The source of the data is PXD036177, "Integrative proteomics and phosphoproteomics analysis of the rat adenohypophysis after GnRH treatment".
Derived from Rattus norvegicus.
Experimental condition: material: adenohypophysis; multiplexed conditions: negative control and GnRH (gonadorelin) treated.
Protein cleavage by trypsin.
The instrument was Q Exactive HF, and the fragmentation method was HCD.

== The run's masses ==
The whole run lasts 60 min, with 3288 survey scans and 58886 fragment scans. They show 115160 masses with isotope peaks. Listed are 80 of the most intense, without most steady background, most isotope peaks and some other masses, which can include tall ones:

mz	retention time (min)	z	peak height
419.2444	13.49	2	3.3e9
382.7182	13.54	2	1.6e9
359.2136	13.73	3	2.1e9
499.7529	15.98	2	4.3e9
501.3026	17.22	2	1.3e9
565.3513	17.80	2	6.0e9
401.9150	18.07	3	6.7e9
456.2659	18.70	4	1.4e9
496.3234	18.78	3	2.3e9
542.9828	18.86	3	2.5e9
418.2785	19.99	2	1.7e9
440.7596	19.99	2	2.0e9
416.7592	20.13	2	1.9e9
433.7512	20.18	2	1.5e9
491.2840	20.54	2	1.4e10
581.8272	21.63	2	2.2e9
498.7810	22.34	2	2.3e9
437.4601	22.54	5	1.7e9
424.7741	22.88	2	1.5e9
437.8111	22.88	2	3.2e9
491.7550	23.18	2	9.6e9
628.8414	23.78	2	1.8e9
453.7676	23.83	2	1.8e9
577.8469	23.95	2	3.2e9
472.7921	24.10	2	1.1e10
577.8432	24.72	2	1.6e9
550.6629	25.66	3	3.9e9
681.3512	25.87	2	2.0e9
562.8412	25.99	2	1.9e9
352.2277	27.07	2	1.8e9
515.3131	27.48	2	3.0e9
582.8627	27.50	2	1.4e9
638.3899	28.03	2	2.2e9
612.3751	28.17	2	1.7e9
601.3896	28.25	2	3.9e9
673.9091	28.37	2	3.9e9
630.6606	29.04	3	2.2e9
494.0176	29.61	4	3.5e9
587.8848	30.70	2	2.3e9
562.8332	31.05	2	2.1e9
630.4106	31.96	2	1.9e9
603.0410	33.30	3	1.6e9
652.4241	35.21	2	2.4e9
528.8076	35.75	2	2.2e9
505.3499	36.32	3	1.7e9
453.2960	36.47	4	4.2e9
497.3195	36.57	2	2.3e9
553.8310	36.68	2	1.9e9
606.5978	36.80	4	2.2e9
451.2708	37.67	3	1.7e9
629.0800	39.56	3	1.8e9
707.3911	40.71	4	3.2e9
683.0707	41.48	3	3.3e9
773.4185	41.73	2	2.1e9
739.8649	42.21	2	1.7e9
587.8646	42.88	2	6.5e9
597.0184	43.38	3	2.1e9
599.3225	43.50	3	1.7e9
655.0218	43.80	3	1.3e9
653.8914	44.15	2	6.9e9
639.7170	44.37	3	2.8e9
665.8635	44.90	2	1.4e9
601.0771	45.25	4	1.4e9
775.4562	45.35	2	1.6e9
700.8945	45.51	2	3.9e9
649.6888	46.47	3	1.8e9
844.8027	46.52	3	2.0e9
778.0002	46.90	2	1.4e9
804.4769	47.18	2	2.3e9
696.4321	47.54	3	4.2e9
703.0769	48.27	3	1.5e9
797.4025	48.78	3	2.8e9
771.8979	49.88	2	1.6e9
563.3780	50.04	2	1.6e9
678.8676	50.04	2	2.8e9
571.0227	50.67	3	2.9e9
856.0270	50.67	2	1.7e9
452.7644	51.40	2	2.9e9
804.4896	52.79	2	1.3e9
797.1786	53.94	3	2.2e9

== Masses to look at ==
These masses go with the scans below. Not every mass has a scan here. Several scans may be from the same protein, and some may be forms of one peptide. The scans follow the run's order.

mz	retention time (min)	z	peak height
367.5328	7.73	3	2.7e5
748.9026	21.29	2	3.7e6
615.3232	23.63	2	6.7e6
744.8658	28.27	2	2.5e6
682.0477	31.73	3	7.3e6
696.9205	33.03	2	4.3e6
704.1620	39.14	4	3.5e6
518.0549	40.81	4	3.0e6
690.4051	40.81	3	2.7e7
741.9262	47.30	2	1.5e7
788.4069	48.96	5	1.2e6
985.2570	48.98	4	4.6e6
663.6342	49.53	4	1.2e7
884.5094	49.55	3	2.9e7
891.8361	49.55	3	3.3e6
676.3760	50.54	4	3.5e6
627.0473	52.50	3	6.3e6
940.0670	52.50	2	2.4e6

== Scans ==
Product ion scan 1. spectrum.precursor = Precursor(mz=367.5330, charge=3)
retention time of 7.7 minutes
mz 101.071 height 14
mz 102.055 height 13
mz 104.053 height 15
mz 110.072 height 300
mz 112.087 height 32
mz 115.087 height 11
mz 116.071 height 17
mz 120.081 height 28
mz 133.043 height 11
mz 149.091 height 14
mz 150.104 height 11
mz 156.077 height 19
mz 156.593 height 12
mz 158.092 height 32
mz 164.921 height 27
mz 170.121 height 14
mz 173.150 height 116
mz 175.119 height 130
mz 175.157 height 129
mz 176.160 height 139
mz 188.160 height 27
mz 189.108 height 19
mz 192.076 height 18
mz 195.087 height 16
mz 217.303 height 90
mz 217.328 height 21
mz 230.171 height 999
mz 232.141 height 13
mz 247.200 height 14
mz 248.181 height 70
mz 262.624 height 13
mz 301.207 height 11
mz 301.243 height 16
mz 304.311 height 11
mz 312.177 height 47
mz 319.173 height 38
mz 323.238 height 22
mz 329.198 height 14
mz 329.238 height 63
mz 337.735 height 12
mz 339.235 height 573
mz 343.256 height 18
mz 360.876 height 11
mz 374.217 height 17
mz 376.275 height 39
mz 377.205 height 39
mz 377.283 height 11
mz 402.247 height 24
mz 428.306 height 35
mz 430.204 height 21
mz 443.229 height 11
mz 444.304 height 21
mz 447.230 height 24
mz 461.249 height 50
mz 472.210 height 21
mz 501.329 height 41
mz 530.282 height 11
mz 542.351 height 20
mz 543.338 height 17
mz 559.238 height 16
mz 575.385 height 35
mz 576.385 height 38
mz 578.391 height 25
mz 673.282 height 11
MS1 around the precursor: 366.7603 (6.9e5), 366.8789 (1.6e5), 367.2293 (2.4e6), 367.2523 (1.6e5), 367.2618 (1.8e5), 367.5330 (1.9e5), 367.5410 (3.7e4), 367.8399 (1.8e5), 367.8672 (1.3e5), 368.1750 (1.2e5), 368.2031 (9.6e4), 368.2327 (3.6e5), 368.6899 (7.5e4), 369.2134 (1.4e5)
Putative peptide: [+229.1629]-VVNSC[+57.0215]HR, firm, 99%
Source protein: T-complex protein 1 subunit epsilon (Cct5, Q68FQ0)
Annotated peaks:
- y1, 175.119
- y2, 312.177
- y2++, 156.593
- y3, 472.210
- y4, 559.238
- y5, 673.282
- b1, 329.238
- b2, 428.306
- b3, 542.351
- y1-NH3, 158.092
- a1, 301.243
- Imm-H, 110.072
- Imm-R-NH3, 112.087
- Imm-C(cam), 133.043
- cleaved tag, 230.171

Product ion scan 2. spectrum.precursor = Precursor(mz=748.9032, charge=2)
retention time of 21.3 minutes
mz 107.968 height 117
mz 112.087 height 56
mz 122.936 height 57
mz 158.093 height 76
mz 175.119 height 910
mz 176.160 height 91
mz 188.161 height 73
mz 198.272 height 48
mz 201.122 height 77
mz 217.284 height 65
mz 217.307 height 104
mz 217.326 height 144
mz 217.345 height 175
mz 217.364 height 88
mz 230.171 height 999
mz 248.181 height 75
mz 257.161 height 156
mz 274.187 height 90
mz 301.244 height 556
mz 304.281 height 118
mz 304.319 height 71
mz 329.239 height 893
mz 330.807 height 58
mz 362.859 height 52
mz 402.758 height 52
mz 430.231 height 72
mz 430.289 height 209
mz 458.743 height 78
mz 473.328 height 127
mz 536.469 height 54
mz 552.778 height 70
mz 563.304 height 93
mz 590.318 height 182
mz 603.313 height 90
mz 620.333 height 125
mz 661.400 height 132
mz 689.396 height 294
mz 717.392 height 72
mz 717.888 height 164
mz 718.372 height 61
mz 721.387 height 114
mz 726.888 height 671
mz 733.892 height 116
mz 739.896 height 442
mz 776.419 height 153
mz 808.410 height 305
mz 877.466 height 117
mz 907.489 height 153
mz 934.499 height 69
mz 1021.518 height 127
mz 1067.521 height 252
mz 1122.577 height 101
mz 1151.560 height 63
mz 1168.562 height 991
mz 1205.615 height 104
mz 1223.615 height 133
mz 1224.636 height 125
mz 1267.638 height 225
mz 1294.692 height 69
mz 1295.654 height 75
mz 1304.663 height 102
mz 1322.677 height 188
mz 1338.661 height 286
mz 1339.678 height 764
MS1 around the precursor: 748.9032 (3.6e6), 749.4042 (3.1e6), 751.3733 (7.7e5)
Putative peptide: [+229.1629]-VTC[+57.0215]VSTGSTTVR, firm, 99%
Source protein: Receptor-type tyrosine-protein phosphatase F (Ptprf, Q64604)
Annotated peaks:
- y1, 175.119
- y2, 274.187
- y5, 563.304
- y6, 620.333
- y7, 721.387
- y8, 808.410
- y9, 907.489
- y10, 1067.521
- y11, 1168.562
- b1, 329.239
- b2, 430.289
- b3, 590.318
- b4, 689.396
- b5, 776.419
- b6, 877.466
- b7, 934.499
- b8, 1021.518
- b9, 1122.577
- b10, 1223.615
- b11, 1322.677
- y1-NH3, 158.093
- y2-NH3, 257.161
- y6-NH3, 603.313
- b10-H2O, 1205.615
- b11-H2O, 1304.663
- a1, 301.244
- a11, 1294.692
- parent-H2O++, 739.896
- TV internal, 201.122
- Imm-R-NH3, 112.087
- cleaved tag, 230.171

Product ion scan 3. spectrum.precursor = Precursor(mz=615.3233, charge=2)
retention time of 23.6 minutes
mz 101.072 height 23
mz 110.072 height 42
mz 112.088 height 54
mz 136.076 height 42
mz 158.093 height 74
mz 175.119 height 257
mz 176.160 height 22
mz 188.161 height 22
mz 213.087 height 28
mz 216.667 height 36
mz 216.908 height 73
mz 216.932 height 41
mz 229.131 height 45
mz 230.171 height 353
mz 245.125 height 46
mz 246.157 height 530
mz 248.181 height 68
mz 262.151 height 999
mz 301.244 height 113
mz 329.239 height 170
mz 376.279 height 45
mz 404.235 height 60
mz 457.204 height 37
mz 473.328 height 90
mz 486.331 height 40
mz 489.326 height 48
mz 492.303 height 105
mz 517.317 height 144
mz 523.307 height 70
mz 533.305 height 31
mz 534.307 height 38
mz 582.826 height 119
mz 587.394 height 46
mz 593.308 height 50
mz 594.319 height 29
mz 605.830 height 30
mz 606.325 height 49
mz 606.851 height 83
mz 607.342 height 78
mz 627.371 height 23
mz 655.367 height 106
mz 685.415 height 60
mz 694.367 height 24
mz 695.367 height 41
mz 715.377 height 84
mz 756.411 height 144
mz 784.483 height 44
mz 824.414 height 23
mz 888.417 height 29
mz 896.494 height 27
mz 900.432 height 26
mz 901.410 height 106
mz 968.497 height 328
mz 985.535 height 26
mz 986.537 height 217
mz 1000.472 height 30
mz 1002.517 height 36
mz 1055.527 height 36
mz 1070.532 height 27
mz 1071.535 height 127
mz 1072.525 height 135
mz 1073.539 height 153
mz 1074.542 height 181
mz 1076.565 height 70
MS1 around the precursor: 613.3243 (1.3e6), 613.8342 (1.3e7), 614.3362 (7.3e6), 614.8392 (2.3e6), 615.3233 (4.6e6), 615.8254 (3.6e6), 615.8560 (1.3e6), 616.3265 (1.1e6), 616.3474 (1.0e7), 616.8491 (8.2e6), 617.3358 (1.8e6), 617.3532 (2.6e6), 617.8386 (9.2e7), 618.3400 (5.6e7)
Putative peptide: [+229.1629]-VYYTPDSR, firm, 99%
Source protein: Receptor-type tyrosine-protein phosphatase F (Ptprf, Q64604)
Annotated peaks:
- y1, 175.119
- y2, 262.151
- y7, 901.410
- b1, 329.239
- b2, 492.303
- b3, 655.367
- b4, 756.411
- b6, 968.497
- b7, 1055.527
- y1-NH3, 158.093
- y2-NH3, 245.125
- y4-NH3, 457.204
- a1, 301.244
- a3, 627.371
- PD internal, 213.087
- Imm-R-NH3, 112.088
- Imm-Y, 136.076
- cleaved tag, 230.171

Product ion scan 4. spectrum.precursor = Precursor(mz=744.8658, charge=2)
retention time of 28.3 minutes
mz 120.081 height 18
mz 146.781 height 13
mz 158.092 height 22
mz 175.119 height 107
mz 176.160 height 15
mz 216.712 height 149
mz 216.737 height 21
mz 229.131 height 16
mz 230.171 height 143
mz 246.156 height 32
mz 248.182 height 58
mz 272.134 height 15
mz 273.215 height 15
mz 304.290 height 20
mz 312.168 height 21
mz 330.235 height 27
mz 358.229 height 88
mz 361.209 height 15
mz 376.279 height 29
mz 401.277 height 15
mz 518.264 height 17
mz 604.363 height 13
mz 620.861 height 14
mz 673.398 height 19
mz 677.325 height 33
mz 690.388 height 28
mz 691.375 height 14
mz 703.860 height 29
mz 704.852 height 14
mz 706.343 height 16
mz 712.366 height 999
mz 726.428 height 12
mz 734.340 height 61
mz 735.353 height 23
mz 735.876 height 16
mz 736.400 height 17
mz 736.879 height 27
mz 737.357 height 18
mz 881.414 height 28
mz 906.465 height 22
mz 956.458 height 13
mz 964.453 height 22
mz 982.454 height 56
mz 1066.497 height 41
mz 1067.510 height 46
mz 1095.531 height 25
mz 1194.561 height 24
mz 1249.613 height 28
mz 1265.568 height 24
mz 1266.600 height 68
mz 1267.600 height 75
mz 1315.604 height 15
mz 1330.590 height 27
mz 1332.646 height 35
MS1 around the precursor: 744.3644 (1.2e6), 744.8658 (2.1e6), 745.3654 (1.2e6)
Putative peptide: [+229.1629]-QC[+57.0215]SEFTLM[+15.9949]AR at M+1, firm, 99%
Source protein: Syntaxin-5 (Stx5, Q08851)
Annotated peaks:
- y1, 175.119
- y2, 246.156
- b1, 358.229
- b2, 518.264
- b4, 734.340
- b5, 881.414
- b6, 982.454
- b7, 1095.531
- y1-NH3, 158.092
- y2-NH3, 229.131
- y6-NH3, 737.357
- y8-CH4SO, 906.465
- y9-CH4SO, 1066.497
- b6-H2O, 964.453
- b9-CH4SO, 1249.613
- a1, 330.235
- a4, 706.343
- parent-CH4SO++, 712.366
- parent-H2O++, 735.353
- Imm-F, 120.081
- cleaved tag, 230.171
- y9-CH4SO M+1, 1067.510

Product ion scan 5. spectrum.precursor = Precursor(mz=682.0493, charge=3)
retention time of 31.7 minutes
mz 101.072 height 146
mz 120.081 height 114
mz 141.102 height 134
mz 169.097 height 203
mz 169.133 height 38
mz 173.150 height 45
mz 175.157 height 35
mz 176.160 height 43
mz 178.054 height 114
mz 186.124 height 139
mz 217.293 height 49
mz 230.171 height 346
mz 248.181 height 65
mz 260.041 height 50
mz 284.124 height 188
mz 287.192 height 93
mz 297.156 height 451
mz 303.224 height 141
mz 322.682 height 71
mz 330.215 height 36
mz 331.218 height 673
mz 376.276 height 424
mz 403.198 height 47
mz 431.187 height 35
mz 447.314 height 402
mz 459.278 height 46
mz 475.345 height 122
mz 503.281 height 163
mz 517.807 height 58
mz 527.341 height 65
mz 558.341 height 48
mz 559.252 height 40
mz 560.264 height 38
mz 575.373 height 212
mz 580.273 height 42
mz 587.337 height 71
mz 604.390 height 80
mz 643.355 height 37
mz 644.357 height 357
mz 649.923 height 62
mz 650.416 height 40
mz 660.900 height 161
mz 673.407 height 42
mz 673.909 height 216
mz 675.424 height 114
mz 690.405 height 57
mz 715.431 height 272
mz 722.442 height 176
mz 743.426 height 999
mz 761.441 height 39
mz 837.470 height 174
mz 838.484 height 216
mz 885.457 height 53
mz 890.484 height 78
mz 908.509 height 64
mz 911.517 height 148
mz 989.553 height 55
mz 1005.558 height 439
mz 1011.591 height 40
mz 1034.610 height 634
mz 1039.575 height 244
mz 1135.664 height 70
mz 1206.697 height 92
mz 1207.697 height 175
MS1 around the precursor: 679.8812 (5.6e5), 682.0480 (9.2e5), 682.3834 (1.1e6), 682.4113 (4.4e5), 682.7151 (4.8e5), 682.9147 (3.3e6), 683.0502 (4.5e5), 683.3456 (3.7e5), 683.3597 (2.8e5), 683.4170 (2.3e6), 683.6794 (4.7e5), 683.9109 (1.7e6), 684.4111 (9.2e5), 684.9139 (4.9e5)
Putative peptide: [+229.1629]-TQQGVPAQPADFQAK[+229.1629], firm, 99%
Source protein: Receptor-type tyrosine-protein phosphatase F (Ptprf, Q64604)
Annotated peaks:
- y1, 376.276
- y2, 447.314
- y3, 575.373
- y4, 722.442
- y5, 837.470
- y6, 908.509
- y7, 1005.558
- y7++, 503.281
- b1, 331.218
- b2, 459.278
- b3, 587.337
- b4, 644.357
- b5, 743.426
- b7, 911.517
- b8, 1039.575
- y3-NH3, 558.341
- a1, 303.224
- a5, 715.431
- PA-CO internal, 141.102
- PA internal, 169.097
- PAD internal, 284.124
- PAQ internal, 297.156
- PADFQ internal, 559.252
- PAQPAD internal, 580.273
- Imm-Q, 101.072
- Imm-F, 120.081
- cleaved tag, 230.171
Another precursor seems to contribute: [+229.1629]-TPVYAEVK[+229.1629] [z=2] - y2 475.345, b3 527.341, y3 604.390, y4 675.424, b4 690.405, b5 761.441, y5 838.484, b6 890.484, b7 989.553, y7 1034.610

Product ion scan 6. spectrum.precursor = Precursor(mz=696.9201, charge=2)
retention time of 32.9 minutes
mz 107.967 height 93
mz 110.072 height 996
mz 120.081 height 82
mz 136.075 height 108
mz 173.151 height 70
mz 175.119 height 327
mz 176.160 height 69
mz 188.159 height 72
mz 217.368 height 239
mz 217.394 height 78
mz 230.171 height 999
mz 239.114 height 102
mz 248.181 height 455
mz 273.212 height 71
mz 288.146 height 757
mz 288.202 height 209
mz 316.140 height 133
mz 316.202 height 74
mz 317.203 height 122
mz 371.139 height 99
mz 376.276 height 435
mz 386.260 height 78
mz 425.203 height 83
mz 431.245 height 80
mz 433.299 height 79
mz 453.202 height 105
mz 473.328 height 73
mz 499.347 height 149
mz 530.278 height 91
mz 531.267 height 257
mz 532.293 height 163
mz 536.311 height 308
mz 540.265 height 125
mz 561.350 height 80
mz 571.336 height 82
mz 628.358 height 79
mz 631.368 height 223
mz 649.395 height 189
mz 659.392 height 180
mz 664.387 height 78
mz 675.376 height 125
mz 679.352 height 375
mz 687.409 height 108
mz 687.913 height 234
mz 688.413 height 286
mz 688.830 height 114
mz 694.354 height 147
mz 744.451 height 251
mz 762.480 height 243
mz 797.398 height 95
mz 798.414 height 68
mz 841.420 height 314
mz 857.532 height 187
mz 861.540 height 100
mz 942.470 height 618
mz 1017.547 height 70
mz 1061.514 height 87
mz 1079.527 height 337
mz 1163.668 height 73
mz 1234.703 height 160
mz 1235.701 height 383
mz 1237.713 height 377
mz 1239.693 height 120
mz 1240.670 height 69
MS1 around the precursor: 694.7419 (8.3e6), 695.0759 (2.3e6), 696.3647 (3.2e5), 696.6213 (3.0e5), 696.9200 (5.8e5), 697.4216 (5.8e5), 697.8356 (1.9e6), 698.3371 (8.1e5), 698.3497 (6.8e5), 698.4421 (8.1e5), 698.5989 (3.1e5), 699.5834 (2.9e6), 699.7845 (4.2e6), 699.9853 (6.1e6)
Putative peptide: [+229.1629]-SNTVLIC[+57.0215]K[+229.1629], firm, 99%
Source protein: PAX-interacting protein 1 (Paxip1, A0ABK0M0L4)
Annotated peaks:
- y1, 376.276
- y2, 536.311
- y3, 649.395
- y4, 762.480
- y5, 861.540
- b1, 317.203
- b2, 431.245
- b3, 532.293
- b4, 631.368
- b5, 744.451
- b6, 857.532
- b7, 1017.547
- parent-H2O++, 687.913
- parent-NH3++, 688.413
- cleaved tag, 230.171

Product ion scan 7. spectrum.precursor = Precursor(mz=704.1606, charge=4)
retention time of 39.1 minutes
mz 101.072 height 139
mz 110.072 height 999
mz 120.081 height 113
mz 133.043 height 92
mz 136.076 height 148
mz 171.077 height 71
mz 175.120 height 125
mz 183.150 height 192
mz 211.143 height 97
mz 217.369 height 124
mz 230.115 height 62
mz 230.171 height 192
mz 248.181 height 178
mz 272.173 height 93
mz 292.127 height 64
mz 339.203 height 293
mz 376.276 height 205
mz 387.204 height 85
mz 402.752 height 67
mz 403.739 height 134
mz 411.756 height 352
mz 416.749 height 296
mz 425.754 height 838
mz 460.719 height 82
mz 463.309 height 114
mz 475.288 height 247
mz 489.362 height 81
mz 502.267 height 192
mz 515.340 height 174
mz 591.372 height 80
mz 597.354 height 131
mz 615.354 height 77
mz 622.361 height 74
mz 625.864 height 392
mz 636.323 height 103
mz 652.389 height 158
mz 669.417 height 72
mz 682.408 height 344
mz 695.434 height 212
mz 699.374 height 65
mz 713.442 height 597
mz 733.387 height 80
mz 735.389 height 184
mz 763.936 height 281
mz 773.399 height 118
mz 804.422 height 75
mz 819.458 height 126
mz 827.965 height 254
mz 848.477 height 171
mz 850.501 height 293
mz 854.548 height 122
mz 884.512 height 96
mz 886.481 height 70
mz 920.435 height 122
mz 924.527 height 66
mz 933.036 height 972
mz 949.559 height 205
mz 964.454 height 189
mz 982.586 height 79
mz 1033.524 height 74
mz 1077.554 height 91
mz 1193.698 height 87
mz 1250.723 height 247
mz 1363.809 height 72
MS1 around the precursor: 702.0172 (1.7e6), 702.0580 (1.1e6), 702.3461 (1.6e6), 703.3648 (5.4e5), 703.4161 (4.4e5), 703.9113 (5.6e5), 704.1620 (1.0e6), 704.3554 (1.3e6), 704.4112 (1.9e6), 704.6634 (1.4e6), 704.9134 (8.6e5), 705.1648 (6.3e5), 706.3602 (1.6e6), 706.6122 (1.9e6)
Putative peptide: [+229.1629]-ITAPTHVPLQYIGPNQPQK[+229.1629]PR, firm, 99%
Source protein: Serine--tRNA ligase, mitochondrial (Sars2, D3ZM09)
Annotated peaks:
- y1, 175.120
- y2, 272.173
- y5, 854.548
- y8, 1193.698
- y8++, 597.354
- y9, 1250.723
- y9++, 625.864
- y10, 1363.809
- y10++, 682.408
- y11++, 763.936
- y12++, 827.965
- y13++, 884.512
- y14++, 933.036
- y14+++, 622.361
- b3, 515.340
- b5, 713.442
- b6, 850.501
- b6++, 425.754
- b7++, 475.288
- y12-NH3++, 819.458
- y14-NH3++, 924.527
- b5-H2O, 695.434
- b6-H2O++, 416.749
- PL-CO internal, 183.150
- PL internal, 211.143
- QY internal, 292.127
- PLQ internal, 339.203
- PLQY internal, 502.267
- PLQYI internal, 615.354
- Imm-Q, 101.072
- Imm-H, 110.072
- Imm-Y, 136.076
- cleaved tag, 230.171

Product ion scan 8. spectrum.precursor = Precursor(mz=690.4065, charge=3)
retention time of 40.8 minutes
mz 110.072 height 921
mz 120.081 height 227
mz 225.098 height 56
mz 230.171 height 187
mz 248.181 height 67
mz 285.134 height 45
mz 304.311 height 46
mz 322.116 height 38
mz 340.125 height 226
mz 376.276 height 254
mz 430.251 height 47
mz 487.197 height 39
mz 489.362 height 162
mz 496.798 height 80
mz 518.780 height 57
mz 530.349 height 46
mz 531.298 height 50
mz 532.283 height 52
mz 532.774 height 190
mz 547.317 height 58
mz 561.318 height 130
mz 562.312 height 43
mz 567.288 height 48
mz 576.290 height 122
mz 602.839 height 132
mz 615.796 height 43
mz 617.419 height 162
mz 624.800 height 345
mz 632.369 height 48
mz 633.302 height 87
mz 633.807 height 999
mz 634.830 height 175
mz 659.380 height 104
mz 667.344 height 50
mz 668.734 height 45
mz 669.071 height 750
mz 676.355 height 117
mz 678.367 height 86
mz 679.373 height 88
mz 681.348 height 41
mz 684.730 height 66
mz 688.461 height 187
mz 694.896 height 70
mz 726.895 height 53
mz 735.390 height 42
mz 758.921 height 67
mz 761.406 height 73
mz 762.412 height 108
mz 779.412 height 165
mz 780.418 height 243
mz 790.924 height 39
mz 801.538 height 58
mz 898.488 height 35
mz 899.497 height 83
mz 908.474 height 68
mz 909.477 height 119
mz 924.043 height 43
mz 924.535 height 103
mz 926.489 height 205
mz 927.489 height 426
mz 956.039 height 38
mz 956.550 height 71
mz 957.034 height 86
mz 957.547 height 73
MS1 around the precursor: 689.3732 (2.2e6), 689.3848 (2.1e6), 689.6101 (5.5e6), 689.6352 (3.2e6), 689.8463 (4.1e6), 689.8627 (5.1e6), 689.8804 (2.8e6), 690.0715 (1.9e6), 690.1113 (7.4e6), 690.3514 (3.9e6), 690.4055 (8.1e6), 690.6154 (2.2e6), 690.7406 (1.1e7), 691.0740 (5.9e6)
Putative peptide: [+229.1629]-EK[+229.1629]FEEM[+15.9949]IAQIK[+229.1629], firm, 99%
Source protein: T-complex protein 1 subunit epsilon (Cct5, Q68FQ0)
Annotated peaks:
- y1, 376.276
- y2, 489.362
- y3, 617.419
- y4, 688.461
- y5, 801.538
- b4++, 496.798
- b5++, 561.318
- b6++, 634.830
- b8++, 726.895
- b9++, 790.924
- parent-CH4SO+++, 669.071
- parent-NH3+++, 684.730
- Imm-F, 120.081
- cleaved tag, 230.171

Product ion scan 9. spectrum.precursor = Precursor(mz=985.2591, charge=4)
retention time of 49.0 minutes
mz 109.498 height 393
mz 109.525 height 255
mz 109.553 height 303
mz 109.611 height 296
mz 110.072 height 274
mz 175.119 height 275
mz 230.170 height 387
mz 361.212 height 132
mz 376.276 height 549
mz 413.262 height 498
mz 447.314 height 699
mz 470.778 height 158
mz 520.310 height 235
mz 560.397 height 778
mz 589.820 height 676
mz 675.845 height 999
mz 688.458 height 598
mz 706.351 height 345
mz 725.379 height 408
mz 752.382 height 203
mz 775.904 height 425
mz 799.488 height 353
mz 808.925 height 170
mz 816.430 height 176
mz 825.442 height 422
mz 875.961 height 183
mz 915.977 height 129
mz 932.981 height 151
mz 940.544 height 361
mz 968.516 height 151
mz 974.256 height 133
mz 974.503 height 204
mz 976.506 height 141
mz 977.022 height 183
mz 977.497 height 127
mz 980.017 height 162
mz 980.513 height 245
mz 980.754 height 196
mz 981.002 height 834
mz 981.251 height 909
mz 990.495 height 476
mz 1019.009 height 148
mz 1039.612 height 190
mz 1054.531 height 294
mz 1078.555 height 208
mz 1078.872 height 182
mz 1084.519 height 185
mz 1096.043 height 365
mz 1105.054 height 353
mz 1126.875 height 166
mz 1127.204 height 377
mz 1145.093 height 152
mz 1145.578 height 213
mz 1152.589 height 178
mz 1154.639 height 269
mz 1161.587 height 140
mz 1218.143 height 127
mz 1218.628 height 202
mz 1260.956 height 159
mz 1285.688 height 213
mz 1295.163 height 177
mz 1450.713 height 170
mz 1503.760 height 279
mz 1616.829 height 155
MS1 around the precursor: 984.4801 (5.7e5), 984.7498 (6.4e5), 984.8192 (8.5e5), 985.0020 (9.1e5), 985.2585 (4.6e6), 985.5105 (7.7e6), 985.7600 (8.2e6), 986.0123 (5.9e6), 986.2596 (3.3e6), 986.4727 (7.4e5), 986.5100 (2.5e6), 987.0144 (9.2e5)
Putative peptide: [+229.1629]-MMVDK[+229.1629]DGDVTVTNDGATILSMMDVDHQIAK[+229.1629], firm, 99%
Source protein: T-complex protein 1 subunit epsilon (Cct5, Q68FQ0)
Annotated peaks:
- y1, 376.276
- y2, 447.314
- y3, 560.397
- y4, 688.458
- y5++, 413.262
- y6, 940.544
- y6++, 470.778
- y7, 1039.612
- y7++, 520.310
- y8, 1154.639
- y9, 1285.688
- y11, 1503.760
- y11++, 752.382
- y12, 1616.829
- y12++, 808.925
- y14++, 915.977
- y16++, 980.017
- b1, 361.212
- b4, 706.351
- b6++, 589.820
- b8++, 675.845
- b9++, 725.379
- b10++, 775.904
- b11++, 825.442
- b12++, 875.961
- b13++, 932.981
- b14++, 990.495
- b15++, 1019.009
- b16++, 1054.531
- b17++, 1105.054
- b18++, 1161.587
- b19++, 1218.143
- b27+++, 1126.875
- b7-NH3, 1218.628
- b11-H2O++, 816.430
- b17-H2O++, 1096.043
- b18-H2O++, 1152.589
- parent-H2O++++, 980.754
- parent-NH3++++, 981.002
- Imm-H, 110.072
- cleaved tag, 230.170
- y16++ M+1, 980.513
- parent-NH3++++ M+1, 981.251
- b27+++ M+1, 1127.204

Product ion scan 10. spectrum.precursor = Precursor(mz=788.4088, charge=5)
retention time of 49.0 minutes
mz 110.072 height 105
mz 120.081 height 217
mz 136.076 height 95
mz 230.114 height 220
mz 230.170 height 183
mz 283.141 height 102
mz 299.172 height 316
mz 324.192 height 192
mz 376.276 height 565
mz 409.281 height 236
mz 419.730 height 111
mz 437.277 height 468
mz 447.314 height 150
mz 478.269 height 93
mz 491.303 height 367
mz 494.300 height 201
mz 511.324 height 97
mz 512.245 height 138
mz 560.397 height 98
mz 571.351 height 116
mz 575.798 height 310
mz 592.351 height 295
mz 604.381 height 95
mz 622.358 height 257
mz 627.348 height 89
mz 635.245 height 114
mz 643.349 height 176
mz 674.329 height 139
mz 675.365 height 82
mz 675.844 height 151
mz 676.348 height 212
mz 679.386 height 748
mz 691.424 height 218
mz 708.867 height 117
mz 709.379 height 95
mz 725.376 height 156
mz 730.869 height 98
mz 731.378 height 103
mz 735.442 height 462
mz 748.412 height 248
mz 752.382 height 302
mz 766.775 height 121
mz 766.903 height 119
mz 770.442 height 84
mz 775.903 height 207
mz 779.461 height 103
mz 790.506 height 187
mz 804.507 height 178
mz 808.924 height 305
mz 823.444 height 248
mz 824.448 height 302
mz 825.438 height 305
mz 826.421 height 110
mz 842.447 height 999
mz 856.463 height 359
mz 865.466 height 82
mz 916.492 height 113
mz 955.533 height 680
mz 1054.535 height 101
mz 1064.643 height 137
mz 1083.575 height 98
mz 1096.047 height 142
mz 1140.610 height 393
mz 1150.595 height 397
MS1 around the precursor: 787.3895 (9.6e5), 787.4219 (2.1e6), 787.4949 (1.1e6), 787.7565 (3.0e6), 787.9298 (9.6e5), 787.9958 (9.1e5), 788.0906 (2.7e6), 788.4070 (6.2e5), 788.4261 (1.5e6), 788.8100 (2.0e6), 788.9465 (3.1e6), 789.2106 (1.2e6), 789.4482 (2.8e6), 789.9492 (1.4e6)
Same neutral mass as scan 9, in a different charge state and at about the same time. Shared peaks include that scan's b10++, b11++, b16++, y1, y2, y3, y11++ and y12++.
Putative peptide: [+229.1629]-MMVDK[+229.1629]DGDVTVTNDGATILSMMDVDHQIAK[+229.1629], good, 90%
Source protein: T-complex protein 1 subunit epsilon (Cct5, Q68FQ0)
Annotated peaks:
- y1, 376.276
- y2, 447.314
- y3, 560.397
- y9++, 643.349
- y10++, 708.867
- y11++, 752.382
- y12++, 808.924
- y13++, 865.466
- b8++, 675.844
- b9++, 725.376
- b10++, 775.903
- b11++, 825.438
- b16++, 1054.535
- y13-H2O++, 856.463
- b10-H2O++, 766.903
- b17-H2O++, 1096.047
- GAT internal, 230.114
- Imm-H, 110.072
- cleaved tag, 230.170
- b8++ M+1, 676.348

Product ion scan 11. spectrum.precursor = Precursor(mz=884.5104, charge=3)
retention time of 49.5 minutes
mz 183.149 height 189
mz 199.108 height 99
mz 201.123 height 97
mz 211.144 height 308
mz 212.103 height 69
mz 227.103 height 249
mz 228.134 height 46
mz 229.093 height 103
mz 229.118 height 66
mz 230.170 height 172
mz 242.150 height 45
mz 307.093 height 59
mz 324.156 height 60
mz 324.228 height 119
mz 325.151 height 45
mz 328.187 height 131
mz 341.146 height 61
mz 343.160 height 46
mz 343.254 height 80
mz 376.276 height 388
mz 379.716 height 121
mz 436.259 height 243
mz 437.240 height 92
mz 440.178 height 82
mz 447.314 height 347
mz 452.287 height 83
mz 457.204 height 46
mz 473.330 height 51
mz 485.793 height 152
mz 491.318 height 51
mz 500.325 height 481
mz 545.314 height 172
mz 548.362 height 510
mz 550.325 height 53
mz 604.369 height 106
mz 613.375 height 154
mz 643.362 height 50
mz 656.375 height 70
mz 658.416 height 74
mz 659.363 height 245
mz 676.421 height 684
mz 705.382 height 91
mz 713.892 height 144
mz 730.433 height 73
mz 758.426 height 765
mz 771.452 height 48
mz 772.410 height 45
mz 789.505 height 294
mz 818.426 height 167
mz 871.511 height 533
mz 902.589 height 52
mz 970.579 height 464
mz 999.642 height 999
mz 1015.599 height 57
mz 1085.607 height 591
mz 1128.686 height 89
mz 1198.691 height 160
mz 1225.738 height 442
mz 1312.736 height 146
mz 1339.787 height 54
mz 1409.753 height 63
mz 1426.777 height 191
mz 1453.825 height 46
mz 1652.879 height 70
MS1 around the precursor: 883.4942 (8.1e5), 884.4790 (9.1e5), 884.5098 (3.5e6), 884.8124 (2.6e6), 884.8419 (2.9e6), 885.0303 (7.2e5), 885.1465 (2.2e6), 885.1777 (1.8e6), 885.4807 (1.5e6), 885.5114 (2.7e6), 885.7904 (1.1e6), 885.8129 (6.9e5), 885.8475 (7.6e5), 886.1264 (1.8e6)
Putative peptide: [+229.1629]-ISDNVLVDINNPEPLIQTAK[+229.1629], firm, 99%
Source protein: T-complex protein 1 subunit epsilon (Cct5, Q68FQ0)
Annotated peaks:
- y1, 376.276
- y2, 447.314
- y3, 548.362
- y4, 676.421
- y5, 789.505
- y6, 902.589
- y7, 999.642
- y7++, 500.325
- y8, 1128.686
- y9, 1225.738
- y9++, 613.375
- y10, 1339.787
- y11, 1453.825
- b1, 343.254
- b3, 545.314
- b4, 659.363
- b5, 758.426
- b6, 871.511
- b7, 970.579
- b8, 1085.607
- b9, 1198.691
- b10, 1312.736
- b11, 1426.777
- b13, 1652.879
- y4-H2O, 658.416
- y7-H2O++, 491.318
- y9-H2O++, 604.369
- b11-NH3, 1409.753
- a5, 730.433
- PL-CO internal, 183.149
- PE-CO internal, 199.108
- DI-CO internal, 201.123
- PL internal, 211.144
- NP internal, 212.103
- PE internal, 227.103
- IN internal, 228.134
- NN internal, 229.093
- DI internal, 229.118
- IQ internal, 242.150
- PEP internal, 324.156
- PLI internal, 324.228
- LVD internal, 328.187
- NPE internal, 341.146
- DIN internal, 343.160
- PEPL internal, 437.240
- PLIQ internal, 452.287
- DINN internal, 457.204
- PEPLI internal, 550.325
- cleaved tag, 230.170

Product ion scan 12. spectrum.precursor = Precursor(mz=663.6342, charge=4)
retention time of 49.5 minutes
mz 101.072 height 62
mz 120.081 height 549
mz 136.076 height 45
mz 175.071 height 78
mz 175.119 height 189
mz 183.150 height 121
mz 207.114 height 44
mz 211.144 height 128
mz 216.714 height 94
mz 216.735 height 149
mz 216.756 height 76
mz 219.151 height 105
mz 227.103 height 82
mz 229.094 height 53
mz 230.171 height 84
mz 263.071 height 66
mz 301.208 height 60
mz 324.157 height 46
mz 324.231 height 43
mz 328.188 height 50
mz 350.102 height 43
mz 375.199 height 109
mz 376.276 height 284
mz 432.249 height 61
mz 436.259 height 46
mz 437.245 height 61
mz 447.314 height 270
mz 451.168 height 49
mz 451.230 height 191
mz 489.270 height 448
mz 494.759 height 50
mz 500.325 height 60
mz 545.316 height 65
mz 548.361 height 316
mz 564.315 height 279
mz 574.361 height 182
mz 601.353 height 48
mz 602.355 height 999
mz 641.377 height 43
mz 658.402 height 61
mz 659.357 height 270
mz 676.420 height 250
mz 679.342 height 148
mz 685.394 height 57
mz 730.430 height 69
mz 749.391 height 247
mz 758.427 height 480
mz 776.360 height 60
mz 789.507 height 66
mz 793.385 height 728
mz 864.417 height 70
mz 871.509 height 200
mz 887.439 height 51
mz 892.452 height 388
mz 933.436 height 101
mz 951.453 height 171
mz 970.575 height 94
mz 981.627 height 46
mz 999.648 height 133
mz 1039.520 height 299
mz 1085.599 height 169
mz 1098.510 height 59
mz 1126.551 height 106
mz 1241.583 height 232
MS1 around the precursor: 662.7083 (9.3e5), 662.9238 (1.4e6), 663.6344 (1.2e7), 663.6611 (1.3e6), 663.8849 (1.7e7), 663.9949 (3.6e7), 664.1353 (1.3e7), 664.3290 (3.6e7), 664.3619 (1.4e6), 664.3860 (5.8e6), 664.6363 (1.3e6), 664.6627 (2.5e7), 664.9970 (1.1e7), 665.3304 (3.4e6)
Same neutral mass as scan 11, in a different charge state and at about the same time. Recurring here: scan 11's b8, y1, y2, y3, y4, y5, y7 and y7++.
Putative peptide: [+229.1629]-ISDNVLVDINNPEPLIQTAK[+229.1629], firm, 99%
Source protein: T-complex protein 1 subunit epsilon (Cct5, Q68FQ0)
Annotated peaks:
- y1, 376.276
- y2, 447.314
- y3, 548.361
- y4, 676.420
- y5, 789.507
- y7, 999.648
- y7++, 500.325
- b3, 545.316
- b4, 659.357
- b5, 758.427
- b6, 871.509
- b7, 970.575
- b8, 1085.599
- y7-H2O, 981.627
- a5, 730.430
- PEP internal, 324.157
- PLI internal, 324.231
- LVD internal, 328.188
- Imm-Q, 101.072
- cleaved tag, 230.171

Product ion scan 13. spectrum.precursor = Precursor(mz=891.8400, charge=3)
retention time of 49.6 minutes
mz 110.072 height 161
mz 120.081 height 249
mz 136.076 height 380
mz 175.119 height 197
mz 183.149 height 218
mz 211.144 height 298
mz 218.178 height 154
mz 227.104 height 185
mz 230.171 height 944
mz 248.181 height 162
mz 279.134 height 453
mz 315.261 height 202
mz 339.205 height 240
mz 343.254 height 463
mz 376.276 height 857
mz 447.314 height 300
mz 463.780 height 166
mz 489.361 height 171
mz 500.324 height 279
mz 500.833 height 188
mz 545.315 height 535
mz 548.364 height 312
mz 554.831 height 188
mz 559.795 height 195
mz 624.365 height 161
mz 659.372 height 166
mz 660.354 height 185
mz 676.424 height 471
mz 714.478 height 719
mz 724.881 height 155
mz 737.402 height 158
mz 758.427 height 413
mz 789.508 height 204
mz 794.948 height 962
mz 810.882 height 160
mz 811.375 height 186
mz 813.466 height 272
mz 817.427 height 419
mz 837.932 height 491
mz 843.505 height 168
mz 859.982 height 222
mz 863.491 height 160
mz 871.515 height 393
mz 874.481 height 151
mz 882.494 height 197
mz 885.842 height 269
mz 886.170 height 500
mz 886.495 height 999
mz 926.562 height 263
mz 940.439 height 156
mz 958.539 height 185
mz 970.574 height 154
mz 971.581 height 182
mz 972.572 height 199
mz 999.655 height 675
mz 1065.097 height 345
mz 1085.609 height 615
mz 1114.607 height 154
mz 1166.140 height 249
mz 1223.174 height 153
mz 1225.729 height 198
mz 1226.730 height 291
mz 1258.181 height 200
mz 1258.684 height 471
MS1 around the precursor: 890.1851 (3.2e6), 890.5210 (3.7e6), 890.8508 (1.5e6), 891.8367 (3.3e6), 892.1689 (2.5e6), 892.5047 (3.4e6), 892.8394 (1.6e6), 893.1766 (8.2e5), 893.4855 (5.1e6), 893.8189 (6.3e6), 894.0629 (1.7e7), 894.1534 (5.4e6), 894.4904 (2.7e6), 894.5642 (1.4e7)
Compared with scan 11, the neutral mass is about 21.99 Da heavier. The peaks in common include scan 11's b8, y1, y2, y3, y4, y5, y7 and y7++. Shifted by that mass, divided by the ion's charge: scan 11's y9++ to 624.365.
Putative peptide: [+229.1629]-ISDNVLVDINNPEPLIQTAK[+229.1629] and a sodium ion in place of a proton (+21.982 Da), position not fixed by the fragments, good, 90%
Source protein: T-complex protein 1 subunit epsilon (Cct5, Q68FQ0)
Annotated peaks:
- y1, 376.276
- y2, 447.314
- y3, 548.364
- y4, 676.424
- y5, 789.508
- y7, 999.655
- y7++, 500.324
- y9++, 624.365
- y12++, 794.948
- y15++, 958.539
- y17++, 1065.097
- y19++, 1166.140
- b1, 343.254
- b3, 545.315
- b5, 758.427
- b6, 871.515
- b7, 970.574
- b8, 1085.609
- a1, 315.261
- parent-H2O+++, 885.842
- parent-NH3+++, 886.170
- PL-CO internal, 183.149
- PL internal, 211.144
- cleaved tag, 230.171
- b7 M+1, 971.581

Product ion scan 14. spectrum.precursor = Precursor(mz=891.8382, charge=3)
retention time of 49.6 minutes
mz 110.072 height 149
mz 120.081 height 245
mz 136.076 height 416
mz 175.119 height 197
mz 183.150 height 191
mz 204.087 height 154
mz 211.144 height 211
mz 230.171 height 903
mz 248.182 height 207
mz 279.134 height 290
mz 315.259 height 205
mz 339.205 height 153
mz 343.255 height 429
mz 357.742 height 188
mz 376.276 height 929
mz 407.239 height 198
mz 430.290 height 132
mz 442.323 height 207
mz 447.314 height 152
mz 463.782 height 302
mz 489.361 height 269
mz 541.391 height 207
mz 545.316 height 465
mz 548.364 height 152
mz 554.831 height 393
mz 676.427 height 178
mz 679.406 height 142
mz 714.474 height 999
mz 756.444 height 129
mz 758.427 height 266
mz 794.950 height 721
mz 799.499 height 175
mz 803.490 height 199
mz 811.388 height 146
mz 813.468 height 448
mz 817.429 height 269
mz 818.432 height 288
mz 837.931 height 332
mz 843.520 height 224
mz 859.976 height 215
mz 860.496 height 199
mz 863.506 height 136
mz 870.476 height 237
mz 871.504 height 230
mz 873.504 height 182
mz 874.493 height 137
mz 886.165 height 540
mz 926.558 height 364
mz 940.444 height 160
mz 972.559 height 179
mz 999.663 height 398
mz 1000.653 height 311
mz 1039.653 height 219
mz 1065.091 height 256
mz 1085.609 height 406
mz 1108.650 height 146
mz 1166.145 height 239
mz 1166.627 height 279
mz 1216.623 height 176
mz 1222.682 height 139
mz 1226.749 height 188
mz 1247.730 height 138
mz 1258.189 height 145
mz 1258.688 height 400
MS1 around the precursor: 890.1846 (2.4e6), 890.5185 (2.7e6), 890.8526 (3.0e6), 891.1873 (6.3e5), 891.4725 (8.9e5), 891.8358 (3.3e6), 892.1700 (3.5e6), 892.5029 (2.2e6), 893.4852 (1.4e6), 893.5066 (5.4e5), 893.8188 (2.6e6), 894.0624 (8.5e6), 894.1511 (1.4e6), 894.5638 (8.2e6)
Same precursor as scan 13 and at about the same time. Shared peaks include that scan's b6, b8, y1, y2, y3, y4, y12++ and y17++.
Putative peptide: [+229.1629]-ISDNVLVDINNPEPLIQTAK[+229.1629] with a sodium ion in place of a proton (+21.982 Da) (unlocalised), good, 90%
Source protein: T-complex protein 1 subunit epsilon (Cct5, Q68FQ0)
Annotated peaks:
- y1, 376.276
- y2, 447.314
- y3, 548.364
- y4, 676.427
- y9, 1247.730
- y12++, 794.950
- y17++, 1065.091
- b1, 343.255
- b2, 430.290
- b3, 545.316
- b5, 758.427
- b6, 871.504
- b8, 1085.609
- a1, 315.259
- a6, 843.520
- parent-NH3+++, 886.165
- cleaved tag, 230.171

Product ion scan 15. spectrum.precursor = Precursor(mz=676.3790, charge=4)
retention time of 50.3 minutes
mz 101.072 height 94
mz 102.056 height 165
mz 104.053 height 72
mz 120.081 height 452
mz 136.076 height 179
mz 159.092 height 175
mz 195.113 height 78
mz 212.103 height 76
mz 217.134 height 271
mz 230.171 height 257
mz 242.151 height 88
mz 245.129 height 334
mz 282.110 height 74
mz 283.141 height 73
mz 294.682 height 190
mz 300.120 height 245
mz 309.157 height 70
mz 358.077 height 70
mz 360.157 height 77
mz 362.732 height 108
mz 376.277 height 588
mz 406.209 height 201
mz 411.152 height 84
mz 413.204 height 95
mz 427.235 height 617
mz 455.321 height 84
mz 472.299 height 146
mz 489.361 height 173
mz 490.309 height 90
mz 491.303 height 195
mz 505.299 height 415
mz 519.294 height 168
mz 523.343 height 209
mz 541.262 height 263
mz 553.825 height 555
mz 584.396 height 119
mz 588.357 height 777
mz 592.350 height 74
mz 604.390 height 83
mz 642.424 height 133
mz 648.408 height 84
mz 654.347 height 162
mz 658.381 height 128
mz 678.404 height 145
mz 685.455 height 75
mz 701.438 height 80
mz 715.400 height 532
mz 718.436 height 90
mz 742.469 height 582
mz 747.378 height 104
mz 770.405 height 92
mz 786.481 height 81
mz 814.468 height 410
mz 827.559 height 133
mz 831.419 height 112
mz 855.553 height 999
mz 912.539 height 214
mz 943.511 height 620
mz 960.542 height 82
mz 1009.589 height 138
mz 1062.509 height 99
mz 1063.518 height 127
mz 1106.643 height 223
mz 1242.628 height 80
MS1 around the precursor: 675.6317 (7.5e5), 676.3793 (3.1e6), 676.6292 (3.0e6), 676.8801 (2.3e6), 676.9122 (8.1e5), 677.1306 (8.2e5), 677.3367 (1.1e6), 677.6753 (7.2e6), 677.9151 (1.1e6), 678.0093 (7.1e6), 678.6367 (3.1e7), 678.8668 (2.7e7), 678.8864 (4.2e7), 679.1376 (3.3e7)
Putative peptide: [+229.1629]-EIWGVEPSDLQIPPPNLPK[+229.1629]D, firm, 99%
Source protein: Alpha-1,4 glucan phosphorylase (Pygb, A0A8I6G9W3)
Annotated peaks:
- y2, 491.303
- y3, 588.357
- y3++, 294.682
- y4, 701.438
- y6, 912.539
- y7, 1009.589
- y7++, 505.299
- y8, 1106.643
- y8++, 553.825
- b2, 472.299
- b3, 658.381
- b4, 715.400
- b5, 814.468
- b6, 943.511
- b9, 1242.628
- PSD-H2O internal, 282.110
- PSD internal, 300.120
- PPN internal, 309.157
- PPPN internal, 406.209
- VEPS internal, 413.204
- PPPNL internal, 519.294
- PSDLQ internal, 541.262
- PSDLQI internal, 654.347
- Imm-Q, 101.072
- Imm-E, 102.056
- Imm-W, 159.092
- cleaved tag, 230.171

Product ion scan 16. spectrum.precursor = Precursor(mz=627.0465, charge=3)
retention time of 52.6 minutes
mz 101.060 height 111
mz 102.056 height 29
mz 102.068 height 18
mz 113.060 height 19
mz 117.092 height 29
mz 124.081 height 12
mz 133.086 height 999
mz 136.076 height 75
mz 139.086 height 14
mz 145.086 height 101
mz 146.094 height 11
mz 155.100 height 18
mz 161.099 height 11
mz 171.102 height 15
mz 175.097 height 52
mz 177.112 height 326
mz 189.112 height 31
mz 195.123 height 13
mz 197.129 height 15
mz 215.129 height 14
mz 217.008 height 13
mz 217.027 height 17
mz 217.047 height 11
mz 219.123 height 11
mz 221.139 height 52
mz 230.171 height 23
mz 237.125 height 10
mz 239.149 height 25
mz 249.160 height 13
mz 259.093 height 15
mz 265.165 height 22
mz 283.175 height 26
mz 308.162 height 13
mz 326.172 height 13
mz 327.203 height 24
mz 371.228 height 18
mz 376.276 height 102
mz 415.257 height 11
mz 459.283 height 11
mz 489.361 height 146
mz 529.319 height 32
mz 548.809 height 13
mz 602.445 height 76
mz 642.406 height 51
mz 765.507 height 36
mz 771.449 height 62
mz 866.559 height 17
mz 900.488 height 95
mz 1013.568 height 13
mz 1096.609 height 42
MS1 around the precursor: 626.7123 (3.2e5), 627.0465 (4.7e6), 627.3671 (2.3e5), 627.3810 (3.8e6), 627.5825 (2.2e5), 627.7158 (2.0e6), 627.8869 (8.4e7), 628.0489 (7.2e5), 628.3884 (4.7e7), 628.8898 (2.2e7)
Putative peptide: [+229.1629]-AVEIEELTYIIK[+229.1629], firm, 99%
Source protein: Syntaxin-5 (Stx5, Q08851)
Annotated peaks:
- y1, 376.276
- y2, 489.361
- y3, 602.445
- y4, 765.507
- y5, 866.559
- b3, 529.319
- b4, 642.406
- b5, 771.449
- b6, 900.488
- b7, 1013.568
- b8-H2O, 1096.609
- Imm-E, 102.056
- Imm-Y, 136.076
- cleaved tag, 230.171

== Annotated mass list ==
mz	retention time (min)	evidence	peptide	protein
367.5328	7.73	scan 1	[+229.1629]-VVNSC[+57.0215]HR	Cct5
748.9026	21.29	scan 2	[+229.1629]-VTC[+57.0215]VSTGSTTVR	Ptprf
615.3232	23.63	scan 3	[+229.1629]-VYYTPDSR	Ptprf
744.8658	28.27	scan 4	[+229.1629]-QC[+57.0215]SEFTLM[+15.9949]AR at M+1	Stx5
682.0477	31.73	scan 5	[+229.1629]-TQQGVPAQPADFQAK[+229.1629]	Ptprf
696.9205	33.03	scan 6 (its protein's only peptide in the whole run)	[+229.1629]-SNTVLIC[+57.0215]K[+229.1629]	Paxip1 (rests on one peptide)
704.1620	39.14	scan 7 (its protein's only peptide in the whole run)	[+229.1629]-ITAPTHVPLQYIGPNQPQK[+229.1629]PR	Sars2 (rests on one peptide)
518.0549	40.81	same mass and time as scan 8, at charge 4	[+229.1629]-EK[+229.1629]FEEM[+15.9949]IAQIK[+229.1629]	Cct5
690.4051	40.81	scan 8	[+229.1629]-EK[+229.1629]FEEM[+15.9949]IAQIK[+229.1629]	Cct5
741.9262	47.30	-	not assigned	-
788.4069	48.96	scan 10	[+229.1629]-MMVDK[+229.1629]DGDVTVTNDGATILSMMDVDHQIAK[+229.1629]	Cct5
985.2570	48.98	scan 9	[+229.1629]-MMVDK[+229.1629]DGDVTVTNDGATILSMMDVDHQIAK[+229.1629]	Cct5
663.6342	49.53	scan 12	[+229.1629]-ISDNVLVDINNPEPLIQTAK[+229.1629]	Cct5
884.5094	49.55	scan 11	[+229.1629]-ISDNVLVDINNPEPLIQTAK[+229.1629]	Cct5
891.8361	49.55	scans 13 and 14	[+229.1629]-ISDNVLVDINNPEPLIQTAK[+229.1629] and a sodium ion in place of a proton (+21.982 Da), position not fixed by the fragments	Cct5
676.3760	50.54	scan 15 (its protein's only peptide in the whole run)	[+229.1629]-EIWGVEPSDLQIPPPNLPK[+229.1629]D	Pygb (rests on one peptide)
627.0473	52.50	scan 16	[+229.1629]-AVEIEELTYIIK[+229.1629]	Stx5
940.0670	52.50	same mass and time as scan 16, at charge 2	[+229.1629]-AVEIEELTYIIK[+229.1629]	Stx5

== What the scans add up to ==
- Scans 1, 8, 9, 10, 11, 12, 13 and 14: 4 peptides of T-complex protein 1 subunit epsilon (Cct5, Q68FQ0). These scans cover residues 60-89, 151-170, 177-183 and 283-293 of its 541 residues.
- Scans 2, 3 and 5: 3 peptides of Receptor-type tyrosine-protein phosphatase F (Ptprf, Q64604). These scans cover residues 449-456, 507-521 and 613-624 of its 1898 residues.
- Scans 4 and 16: 2 peptides of Syntaxin-5 (Stx5, Q08851). These scans cover residues 90-99 and 129-140 of its 355 residues.